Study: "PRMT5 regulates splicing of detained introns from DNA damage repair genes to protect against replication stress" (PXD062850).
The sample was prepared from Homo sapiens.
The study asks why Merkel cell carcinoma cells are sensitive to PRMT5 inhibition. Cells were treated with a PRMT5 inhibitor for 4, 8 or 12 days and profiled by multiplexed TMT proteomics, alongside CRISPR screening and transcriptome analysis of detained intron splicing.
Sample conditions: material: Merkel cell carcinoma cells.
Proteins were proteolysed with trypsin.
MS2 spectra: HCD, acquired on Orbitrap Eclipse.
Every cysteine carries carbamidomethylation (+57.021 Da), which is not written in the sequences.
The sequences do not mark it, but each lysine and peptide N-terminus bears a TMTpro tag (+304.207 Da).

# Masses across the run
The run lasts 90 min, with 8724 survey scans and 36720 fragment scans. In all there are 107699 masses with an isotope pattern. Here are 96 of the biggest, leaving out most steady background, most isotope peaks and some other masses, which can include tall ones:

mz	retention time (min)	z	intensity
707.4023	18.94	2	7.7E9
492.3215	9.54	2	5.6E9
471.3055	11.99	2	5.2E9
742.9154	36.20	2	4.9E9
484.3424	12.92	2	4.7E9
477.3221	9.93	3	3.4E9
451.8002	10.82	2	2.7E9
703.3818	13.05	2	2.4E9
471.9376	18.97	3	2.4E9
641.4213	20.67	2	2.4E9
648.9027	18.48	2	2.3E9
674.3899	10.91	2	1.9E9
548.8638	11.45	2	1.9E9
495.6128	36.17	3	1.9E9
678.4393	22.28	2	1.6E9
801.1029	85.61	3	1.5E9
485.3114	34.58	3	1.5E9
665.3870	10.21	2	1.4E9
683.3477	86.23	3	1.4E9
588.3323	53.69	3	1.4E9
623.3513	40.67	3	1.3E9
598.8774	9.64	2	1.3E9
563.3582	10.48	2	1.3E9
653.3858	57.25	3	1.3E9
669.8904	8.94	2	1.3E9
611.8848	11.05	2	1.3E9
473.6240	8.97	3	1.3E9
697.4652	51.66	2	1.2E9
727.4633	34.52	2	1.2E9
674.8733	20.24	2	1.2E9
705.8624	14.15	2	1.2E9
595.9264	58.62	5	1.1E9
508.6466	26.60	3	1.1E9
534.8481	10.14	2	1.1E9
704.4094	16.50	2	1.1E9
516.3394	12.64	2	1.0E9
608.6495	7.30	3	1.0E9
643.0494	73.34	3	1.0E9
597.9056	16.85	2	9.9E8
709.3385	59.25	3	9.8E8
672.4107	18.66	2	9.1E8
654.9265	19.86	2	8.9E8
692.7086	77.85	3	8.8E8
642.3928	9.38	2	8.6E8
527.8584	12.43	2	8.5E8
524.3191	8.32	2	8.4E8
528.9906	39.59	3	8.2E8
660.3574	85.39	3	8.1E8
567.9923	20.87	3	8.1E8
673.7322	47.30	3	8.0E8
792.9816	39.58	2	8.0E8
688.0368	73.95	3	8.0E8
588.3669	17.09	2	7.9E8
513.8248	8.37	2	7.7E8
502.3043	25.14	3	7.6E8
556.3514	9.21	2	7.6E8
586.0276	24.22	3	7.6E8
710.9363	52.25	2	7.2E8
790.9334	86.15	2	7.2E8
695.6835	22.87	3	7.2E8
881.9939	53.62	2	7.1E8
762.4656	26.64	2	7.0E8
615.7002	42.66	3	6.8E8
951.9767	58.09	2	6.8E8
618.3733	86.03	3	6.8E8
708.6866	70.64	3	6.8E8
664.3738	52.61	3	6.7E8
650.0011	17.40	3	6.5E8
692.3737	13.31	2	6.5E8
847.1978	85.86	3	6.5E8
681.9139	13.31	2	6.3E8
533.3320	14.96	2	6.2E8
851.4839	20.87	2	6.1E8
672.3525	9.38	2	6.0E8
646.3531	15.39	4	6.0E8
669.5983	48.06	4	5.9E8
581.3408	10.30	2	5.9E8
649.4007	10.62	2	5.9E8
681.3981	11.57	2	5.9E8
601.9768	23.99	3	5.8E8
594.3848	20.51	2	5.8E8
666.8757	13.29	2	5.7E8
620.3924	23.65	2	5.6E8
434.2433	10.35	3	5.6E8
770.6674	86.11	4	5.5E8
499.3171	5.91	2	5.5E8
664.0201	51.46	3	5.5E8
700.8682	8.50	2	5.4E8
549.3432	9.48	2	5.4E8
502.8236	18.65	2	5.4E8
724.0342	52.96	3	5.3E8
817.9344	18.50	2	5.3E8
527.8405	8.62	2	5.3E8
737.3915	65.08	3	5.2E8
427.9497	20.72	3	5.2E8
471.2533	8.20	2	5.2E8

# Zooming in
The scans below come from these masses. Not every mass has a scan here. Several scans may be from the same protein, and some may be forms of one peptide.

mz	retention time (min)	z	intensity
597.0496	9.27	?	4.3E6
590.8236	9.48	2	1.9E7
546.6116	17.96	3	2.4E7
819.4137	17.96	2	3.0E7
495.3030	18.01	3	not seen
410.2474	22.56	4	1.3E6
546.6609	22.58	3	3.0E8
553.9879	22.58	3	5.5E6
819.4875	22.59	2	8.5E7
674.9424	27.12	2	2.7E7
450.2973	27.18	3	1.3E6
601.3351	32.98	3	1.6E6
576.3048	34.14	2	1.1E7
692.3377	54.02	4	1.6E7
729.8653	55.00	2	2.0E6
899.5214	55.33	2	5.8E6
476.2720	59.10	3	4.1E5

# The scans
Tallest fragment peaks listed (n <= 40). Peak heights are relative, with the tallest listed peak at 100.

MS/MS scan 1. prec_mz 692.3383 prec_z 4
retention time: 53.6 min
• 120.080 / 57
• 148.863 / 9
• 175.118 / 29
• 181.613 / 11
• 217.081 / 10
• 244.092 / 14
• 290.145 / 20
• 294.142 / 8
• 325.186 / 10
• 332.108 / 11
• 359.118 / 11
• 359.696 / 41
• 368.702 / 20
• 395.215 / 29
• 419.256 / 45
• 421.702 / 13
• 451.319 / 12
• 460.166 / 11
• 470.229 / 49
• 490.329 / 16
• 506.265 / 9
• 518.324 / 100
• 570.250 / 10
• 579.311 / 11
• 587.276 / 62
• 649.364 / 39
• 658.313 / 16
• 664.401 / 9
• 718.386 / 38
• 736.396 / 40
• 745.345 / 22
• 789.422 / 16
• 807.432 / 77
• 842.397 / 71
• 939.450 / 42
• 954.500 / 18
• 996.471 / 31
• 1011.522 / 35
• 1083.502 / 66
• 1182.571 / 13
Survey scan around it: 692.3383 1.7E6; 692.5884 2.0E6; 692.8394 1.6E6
Candidate peptides: unidentified
Seems to contain ions of: NVMSAFGLTDDQVSGPPSAPAEDR, charge 4, m/z 692.09; its peaks: 175.118 = y1, 290.145 = y2, 518.324 = b2, 587.276 = y5, 649.364 = b3, 658.313 = y6, 736.396 = b4, 745.345 = y7, 807.432 = b5, 842.397 = y8, 939.450 = y9, 954.500 = b6, 996.471 = y10, 1011.522 = b7, 1083.502 = y11, 1182.571 = y12

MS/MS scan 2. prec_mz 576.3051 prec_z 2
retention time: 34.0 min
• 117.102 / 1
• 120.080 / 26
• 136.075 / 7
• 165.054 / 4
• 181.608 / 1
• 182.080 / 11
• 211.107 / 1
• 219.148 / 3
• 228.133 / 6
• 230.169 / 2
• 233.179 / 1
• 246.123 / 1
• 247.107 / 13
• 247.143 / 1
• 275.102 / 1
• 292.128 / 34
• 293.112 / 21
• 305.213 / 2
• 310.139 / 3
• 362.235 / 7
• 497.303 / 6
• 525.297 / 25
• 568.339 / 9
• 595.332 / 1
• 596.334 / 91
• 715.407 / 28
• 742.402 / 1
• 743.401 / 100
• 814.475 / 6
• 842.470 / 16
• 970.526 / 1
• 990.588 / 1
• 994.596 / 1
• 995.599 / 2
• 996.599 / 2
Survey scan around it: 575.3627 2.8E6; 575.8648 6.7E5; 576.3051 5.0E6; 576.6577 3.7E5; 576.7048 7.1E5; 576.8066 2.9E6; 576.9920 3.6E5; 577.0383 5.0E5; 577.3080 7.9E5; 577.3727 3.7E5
Candidate peptides:
#1 GYAFVQY - almost certain
Protein: RNA-binding protein Raly (RALY, Q9UKM9) (or a close relative)
Fragment ions: 120.080 = imm. F, 136.075 = imm. Y, 182.080 = y1, 219.148 = int FV-CO, 228.133 = int VQ, 247.143 = int FV, 292.128 = y2-H2O, 293.112 = y2-NH3, 305.213 = tag ion, 310.139 = y2, 362.235 = b1, 497.303 = a2, 525.297 = b2, 568.339 = a3, 596.334 = b3, 715.407 = a4, 743.401 = b4, 814.475 = a5, 842.470 = b5, 970.526 = b6

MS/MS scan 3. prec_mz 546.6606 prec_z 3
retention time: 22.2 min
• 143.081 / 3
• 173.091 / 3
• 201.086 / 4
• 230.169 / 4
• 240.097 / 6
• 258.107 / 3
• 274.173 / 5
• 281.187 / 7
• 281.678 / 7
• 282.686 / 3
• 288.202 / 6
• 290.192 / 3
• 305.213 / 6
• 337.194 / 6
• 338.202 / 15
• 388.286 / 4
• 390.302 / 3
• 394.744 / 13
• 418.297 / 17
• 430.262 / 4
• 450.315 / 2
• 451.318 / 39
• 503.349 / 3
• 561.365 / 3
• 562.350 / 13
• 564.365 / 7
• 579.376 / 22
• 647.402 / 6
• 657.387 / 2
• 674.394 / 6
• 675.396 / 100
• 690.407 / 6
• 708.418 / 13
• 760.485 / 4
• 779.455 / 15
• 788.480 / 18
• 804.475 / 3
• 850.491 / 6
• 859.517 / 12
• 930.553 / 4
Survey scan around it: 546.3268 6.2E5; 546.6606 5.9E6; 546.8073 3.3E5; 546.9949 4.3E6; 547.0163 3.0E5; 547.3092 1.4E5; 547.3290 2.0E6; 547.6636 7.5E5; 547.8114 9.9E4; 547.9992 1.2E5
Candidate peptides:
#1 LEQIAAEQK - almost certain
Protein: RNA-binding protein Raly (RALY, Q9UKM9)
Fragment ions: 143.081 = int AA, 173.091 = int AE-CO, 201.086 = int AE, 240.097 = int EQ-H2O, 258.107 = int EQ, 281.678 = y2-NH3^2+, 290.192 = y2^2+, 305.213 = tag ion, 390.302 = a1, 418.297 = b1, 451.318 = y1, 561.365 = y2-H2O, 562.350 = y2-NH3, 579.376 = y2, 647.402 = a3, 657.387 = b3-H2O, 675.396 = b3, 690.407 = y3-H2O, 708.418 = y3, 760.485 = a4, 779.455 = y4, 788.480 = b4, 850.491 = y5, 859.517 = b5, 930.553 = b6

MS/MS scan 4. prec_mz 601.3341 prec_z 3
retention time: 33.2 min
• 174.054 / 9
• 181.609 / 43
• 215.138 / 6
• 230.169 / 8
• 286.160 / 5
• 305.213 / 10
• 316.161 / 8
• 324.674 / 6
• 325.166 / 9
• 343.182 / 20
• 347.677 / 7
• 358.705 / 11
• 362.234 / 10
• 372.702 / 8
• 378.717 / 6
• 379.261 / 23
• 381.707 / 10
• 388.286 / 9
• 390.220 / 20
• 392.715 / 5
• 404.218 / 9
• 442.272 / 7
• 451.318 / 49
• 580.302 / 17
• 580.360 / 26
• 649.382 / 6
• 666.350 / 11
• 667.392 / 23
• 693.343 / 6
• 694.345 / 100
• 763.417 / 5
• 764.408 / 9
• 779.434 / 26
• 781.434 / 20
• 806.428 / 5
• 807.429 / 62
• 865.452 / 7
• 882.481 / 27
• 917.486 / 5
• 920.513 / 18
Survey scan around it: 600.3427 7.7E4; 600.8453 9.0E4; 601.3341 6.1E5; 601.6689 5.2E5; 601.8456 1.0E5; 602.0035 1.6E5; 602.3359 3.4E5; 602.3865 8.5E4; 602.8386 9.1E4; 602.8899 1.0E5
Candidate peptides:
#1 GW(+31.99)NILTNSEK - highly likely
Protein: NADH-ubiquinone oxidoreductase 75 kDa subunit, mitochondrial (NDUFS1, P28331)
Fragment ions: 215.138 = int LT, 305.213 = tag ion, 362.234 = b1, 451.318 = y1, 580.302 = b2, 580.360 = y2, 649.382 = y3-H2O, 666.350 = a3, 667.392 = y3, 694.345 = b3, 763.417 = y4-H2O, 764.408 = y4-NH3, 779.434 = a4, 781.434 = y4, 807.429 = b4, 865.452 = y5-NH3, 882.481 = y5, 920.513 = b5

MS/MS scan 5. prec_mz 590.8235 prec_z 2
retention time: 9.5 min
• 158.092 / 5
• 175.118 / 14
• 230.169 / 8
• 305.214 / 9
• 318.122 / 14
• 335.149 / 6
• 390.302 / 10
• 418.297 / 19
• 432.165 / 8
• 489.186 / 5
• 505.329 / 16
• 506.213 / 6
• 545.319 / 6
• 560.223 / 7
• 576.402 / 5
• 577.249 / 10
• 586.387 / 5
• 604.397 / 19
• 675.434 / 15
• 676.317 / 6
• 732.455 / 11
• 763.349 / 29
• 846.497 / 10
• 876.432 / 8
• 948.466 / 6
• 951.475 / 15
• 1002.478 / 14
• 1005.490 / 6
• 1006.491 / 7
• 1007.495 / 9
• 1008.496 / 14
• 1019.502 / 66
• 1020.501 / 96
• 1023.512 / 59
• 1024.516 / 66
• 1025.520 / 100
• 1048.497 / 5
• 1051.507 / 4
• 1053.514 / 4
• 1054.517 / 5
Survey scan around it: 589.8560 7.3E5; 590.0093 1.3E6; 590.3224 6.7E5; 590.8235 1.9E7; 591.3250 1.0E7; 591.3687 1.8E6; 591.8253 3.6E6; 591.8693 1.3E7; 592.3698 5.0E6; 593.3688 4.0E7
Candidate peptides:
#1 LSVAGNCR - almost certain
Protein: NADH-ubiquinone oxidoreductase 75 kDa subunit, mitochondrial (NDUFS1, P28331)
Fragment ions: 158.092 = y1-NH3, 175.118 = y1, 305.214 = tag ion, 318.122 = y2-NH3, 335.149 = y2, 390.302 = a1, 418.297 = b1, 432.165 = y3-NH3, 489.186 = y4-NH3, 505.329 = b2, 506.213 = y4, 560.223 = y5-NH3, 576.402 = a3, 577.249 = y5, 586.387 = b3-H2O, 604.397 = b3, 675.434 = b4, 676.317 = y6, 732.455 = b5, 763.349 = y7, 846.497 = b6

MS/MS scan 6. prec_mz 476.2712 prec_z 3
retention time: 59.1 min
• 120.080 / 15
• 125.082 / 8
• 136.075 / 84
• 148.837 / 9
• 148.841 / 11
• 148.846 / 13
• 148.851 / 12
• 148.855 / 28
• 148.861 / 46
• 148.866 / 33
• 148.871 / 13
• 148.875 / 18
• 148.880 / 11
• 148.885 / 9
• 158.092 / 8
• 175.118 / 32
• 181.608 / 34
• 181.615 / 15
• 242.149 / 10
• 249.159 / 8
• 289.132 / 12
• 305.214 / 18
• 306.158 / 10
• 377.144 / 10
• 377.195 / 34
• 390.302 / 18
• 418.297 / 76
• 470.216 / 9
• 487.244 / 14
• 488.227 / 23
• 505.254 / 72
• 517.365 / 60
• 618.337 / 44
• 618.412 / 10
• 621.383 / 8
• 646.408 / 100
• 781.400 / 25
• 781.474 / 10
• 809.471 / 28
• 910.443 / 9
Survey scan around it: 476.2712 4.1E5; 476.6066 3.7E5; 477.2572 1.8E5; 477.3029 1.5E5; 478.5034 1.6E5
Candidate peptides:
#1 LVEYLQAMR - almost certain
Protein: Gamma-tubulin complex component 5 (TUBGCP5, Q96RT8)
Fragment ions: 136.075 = imm. Y, 158.092 = y1-NH3, 175.118 = y1, 242.149 = int LQ, 289.132 = y2-NH3, 305.214 = tag ion, 306.158 = y2, 377.195 = y3, 390.302 = a1, 418.297 = b1, 487.244 = y4-H2O, 488.227 = y4-NH3, 505.254 = y4, 517.365 = b2, 618.337 = y5, 618.412 = a3, 646.408 = b3, 781.400 = y6, 781.474 = a4, 809.471 = b4, 910.443 = y7

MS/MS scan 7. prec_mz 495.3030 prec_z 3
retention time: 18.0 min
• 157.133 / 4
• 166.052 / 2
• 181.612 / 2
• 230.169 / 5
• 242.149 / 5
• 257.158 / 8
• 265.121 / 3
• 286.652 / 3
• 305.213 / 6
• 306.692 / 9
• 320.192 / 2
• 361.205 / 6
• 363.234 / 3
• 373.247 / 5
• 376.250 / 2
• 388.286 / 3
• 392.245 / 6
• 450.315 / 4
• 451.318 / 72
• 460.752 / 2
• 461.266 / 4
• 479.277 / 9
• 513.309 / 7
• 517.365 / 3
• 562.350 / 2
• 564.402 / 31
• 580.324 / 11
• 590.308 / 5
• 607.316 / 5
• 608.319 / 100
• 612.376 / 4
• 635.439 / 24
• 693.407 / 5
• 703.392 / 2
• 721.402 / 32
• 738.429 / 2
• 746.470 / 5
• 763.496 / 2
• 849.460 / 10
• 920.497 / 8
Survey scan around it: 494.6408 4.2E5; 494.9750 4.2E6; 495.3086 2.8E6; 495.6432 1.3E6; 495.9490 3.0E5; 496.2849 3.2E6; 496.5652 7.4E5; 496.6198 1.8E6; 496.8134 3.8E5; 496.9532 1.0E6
Candidate peptides:
#1 SSELQAIK - almost certain
Protein: RNA-binding protein Raly (RALY, Q9UKM9)
Fragment ions: 242.149 = int LQ, 305.213 = tag ion, 392.245 = b1, 451.318 = y1, 461.266 = b2-H2O, 479.277 = b2, 564.402 = y2, 580.324 = a3, 590.308 = b3-H2O, 608.319 = b3, 635.439 = y3, 693.407 = a4, 703.392 = b4-H2O, 721.402 = b4, 746.470 = y4-NH3, 763.496 = y4, 849.460 = b5, 920.497 = b6

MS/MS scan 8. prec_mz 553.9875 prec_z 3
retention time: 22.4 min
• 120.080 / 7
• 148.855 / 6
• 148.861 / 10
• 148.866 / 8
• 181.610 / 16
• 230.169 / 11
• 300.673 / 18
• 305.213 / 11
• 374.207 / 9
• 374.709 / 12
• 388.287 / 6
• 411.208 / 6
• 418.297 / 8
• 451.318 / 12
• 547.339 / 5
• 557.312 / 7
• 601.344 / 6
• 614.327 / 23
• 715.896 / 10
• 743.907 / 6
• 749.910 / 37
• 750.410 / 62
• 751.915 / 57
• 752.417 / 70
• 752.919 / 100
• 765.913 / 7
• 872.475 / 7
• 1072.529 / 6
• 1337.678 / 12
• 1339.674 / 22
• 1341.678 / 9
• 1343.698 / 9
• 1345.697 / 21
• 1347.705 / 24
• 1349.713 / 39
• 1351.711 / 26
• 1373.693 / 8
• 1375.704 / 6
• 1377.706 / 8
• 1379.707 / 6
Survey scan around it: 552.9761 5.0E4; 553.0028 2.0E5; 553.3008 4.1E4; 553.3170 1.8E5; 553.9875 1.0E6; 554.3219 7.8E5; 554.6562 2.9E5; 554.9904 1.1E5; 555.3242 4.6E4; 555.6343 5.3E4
Candidate peptides:
#1 LEQIAAEQK + a sodium ion in place of a proton (+21.982 Da) (site open) - less likely
Protein: RNA-binding protein Raly (RALY, Q9UKM9), if the peptide is right
Fragment ions: 305.213 = tag ion, 418.297 = b1, 451.318 = y1, 547.339 = b2, 557.312 = y7^2+, 872.475 = y5

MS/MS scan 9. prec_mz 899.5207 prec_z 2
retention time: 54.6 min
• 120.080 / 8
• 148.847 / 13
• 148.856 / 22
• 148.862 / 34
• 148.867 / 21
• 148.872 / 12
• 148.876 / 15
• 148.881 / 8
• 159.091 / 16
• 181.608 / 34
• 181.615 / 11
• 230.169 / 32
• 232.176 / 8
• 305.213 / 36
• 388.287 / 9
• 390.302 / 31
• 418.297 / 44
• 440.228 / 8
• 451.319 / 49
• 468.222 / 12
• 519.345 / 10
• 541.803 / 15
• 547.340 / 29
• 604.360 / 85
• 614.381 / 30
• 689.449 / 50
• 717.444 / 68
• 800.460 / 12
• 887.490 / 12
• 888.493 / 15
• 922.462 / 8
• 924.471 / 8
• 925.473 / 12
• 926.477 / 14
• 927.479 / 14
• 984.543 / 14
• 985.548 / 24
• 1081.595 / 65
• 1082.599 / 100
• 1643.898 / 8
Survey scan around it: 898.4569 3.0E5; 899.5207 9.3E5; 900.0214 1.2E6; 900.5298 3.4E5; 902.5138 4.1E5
Candidate peptides:
#1 LEGLPPSWYK - almost certain
Protein: Polyglutamine-binding protein 1 (PQBP1, O60828)
Fragment ions: 159.091 = imm. W, 305.213 = tag ion, 390.302 = a1, 418.297 = b1, 451.319 = y1, 468.222 = int PPSW, 519.345 = a2, 547.340 = b2, 604.360 = b3, 614.381 = y2, 689.449 = a4, 717.444 = b4, 800.460 = y3, 887.490 = y4, 984.543 = y5, 1081.595 = y6

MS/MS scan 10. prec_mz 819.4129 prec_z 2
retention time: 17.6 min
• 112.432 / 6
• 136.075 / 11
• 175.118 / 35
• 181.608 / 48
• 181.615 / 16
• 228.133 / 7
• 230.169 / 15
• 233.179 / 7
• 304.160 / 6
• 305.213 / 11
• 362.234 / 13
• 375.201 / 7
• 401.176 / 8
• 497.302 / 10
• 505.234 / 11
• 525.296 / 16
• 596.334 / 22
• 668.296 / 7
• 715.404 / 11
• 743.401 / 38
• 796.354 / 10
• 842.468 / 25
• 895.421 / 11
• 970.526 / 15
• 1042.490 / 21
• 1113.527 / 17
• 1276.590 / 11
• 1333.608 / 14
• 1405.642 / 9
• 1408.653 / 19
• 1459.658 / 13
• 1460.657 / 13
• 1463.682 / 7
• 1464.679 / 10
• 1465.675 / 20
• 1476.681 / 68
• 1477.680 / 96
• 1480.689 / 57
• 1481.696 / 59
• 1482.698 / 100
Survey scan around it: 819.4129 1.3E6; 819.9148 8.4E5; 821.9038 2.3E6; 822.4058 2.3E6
Relative to scan 2, this peptide measures about 486.22 Da heavier. The peaks in common include that scan's b1, b2, b3, b4, b5 and b6. Shifted by that mass: scan 2's y1 to 668.296 (y5 here), y2 to 796.354 (y6 here).
Candidate peptides:
#1 GYAFVQYSNER - almost certain
Protein: RNA-binding protein Raly (RALY, Q9UKM9)
Fragment ions: 136.075 = imm. Y, 175.118 = y1, 304.160 = y2, 305.213 = tag ion, 362.234 = b1, 375.201 = int FVQ, 401.176 = y3-NH3, 497.302 = a2, 505.234 = y4, 525.296 = b2, 596.334 = b3, 668.296 = y5, 715.404 = a4, 743.401 = b4, 796.354 = y6, 842.468 = b5, 895.421 = y7, 970.526 = b6, 1042.490 = y8, 1113.527 = y9, 1276.590 = y10

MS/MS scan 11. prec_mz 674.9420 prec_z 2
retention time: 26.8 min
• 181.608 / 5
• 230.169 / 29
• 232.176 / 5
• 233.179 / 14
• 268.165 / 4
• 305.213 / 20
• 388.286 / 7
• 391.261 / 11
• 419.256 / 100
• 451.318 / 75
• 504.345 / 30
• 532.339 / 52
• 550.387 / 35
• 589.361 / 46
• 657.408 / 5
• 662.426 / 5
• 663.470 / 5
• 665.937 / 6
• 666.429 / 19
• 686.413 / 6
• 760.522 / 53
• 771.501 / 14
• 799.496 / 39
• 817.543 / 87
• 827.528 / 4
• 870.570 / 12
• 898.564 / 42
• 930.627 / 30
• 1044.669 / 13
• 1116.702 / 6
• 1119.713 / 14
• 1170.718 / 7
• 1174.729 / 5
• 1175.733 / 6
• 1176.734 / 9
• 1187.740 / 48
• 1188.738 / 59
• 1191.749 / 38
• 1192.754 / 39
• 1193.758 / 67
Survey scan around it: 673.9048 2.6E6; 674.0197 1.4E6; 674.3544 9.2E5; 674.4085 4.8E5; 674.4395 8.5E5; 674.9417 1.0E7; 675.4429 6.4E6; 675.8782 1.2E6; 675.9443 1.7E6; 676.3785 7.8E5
Candidate peptides:
#1 NIGPLVK - almost certain
Protein: NADH-ubiquinone oxidoreductase 75 kDa subunit, mitochondrial (NDUFS1, P28331)
Fragment ions: 268.165 = int IGP, 305.213 = tag ion, 391.261 = a1, 419.256 = b1, 451.318 = y1, 504.345 = a2, 532.339 = b2, 550.387 = y2, 589.361 = b3, 663.470 = y3, 665.937 = p-H2O^2+, 666.429 = p-NH3^2+, 686.413 = b4, 760.522 = y4, 771.501 = a5, 799.496 = b5, 817.543 = y5, 870.570 = a6, 898.564 = b6, 930.627 = y6

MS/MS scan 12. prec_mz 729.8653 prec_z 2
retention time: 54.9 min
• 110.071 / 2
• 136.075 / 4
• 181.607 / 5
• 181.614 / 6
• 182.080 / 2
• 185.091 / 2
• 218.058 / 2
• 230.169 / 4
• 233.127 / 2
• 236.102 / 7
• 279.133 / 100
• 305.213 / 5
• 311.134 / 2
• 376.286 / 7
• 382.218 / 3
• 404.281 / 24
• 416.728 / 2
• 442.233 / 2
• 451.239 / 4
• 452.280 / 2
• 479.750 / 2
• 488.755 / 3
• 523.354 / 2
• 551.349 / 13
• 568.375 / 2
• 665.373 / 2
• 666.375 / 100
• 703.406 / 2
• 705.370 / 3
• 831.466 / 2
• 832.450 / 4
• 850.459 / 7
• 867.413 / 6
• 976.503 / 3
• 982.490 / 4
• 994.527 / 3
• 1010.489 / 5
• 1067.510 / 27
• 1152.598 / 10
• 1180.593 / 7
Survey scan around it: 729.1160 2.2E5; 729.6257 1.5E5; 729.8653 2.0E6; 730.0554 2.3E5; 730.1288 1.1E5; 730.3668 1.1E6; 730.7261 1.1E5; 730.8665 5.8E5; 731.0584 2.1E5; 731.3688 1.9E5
Candidate peptides:
#1 VFDPSCGLPY - almost certain
Protein: Polyglutamine-binding protein 1 (PQBP1, O60828)
Fragment ions: 136.075 = imm. Y, 182.080 = y1, 185.091 = int PS, 218.058 = int CG, 279.133 = y2, 305.213 = tag ion, 376.286 = a1, 404.281 = b1, 523.354 = a2, 551.349 = b2, 666.375 = b3, 832.450 = b5-H2O, 850.459 = b5, 982.490 = a6, 1010.489 = b6, 1067.510 = b7, 1152.598 = a8, 1180.593 = b8

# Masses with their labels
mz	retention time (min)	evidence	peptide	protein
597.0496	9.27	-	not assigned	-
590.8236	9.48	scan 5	LSVAGNCR	NDUFS1
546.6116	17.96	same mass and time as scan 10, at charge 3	GYAFVQYSNER	RALY
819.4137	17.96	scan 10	GYAFVQYSNER	RALY
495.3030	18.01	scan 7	SSELQAIK	RALY
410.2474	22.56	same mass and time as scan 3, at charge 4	LEQIAAEQK	RALY
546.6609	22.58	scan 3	LEQIAAEQK	RALY
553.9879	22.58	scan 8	LEQIAAEQK and a sodium ion in place of a proton (+21.982 Da), position not fixed by the fragments (only a guess)	RALY, if the peptide is right
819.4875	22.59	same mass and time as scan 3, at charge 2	LEQIAAEQK	RALY
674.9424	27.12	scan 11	NIGPLVK	NDUFS1
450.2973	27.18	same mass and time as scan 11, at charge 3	NIGPLVK	NDUFS1
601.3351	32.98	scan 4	GW(+31.99)NILTNSEK	NDUFS1
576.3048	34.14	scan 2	GYAFVQY	RALY (or a close relative)
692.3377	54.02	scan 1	not assigned	-
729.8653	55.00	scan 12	VFDPSCGLPY	PQBP1
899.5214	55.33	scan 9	LEGLPPSWYK	PQBP1
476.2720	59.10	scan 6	LVEYLQAMR	TUBGCP5

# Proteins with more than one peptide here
- Scans 2, 3, 7 and 10: 4 peptides of RNA-binding protein Raly (RALY, Q9UKM9). These scans cover residues 56-66, 184-191 and 208-216 of its 306 residues. 1 of the peptides could also come from a close relative. Scan 8 may belong here too.
- Scans 4, 5 and 11: 3 peptides of NADH-ubiquinone oxidoreductase 75 kDa subunit, mitochondrial (NDUFS1, P28331). These scans cover residues 69-76, 99-108 and 164-170 of its 727 residues.
- Scans 9 and 12: 2 peptides of Polyglutamine-binding protein 1 (PQBP1, O60828). These scans cover residues 45-64 of its 265 residues.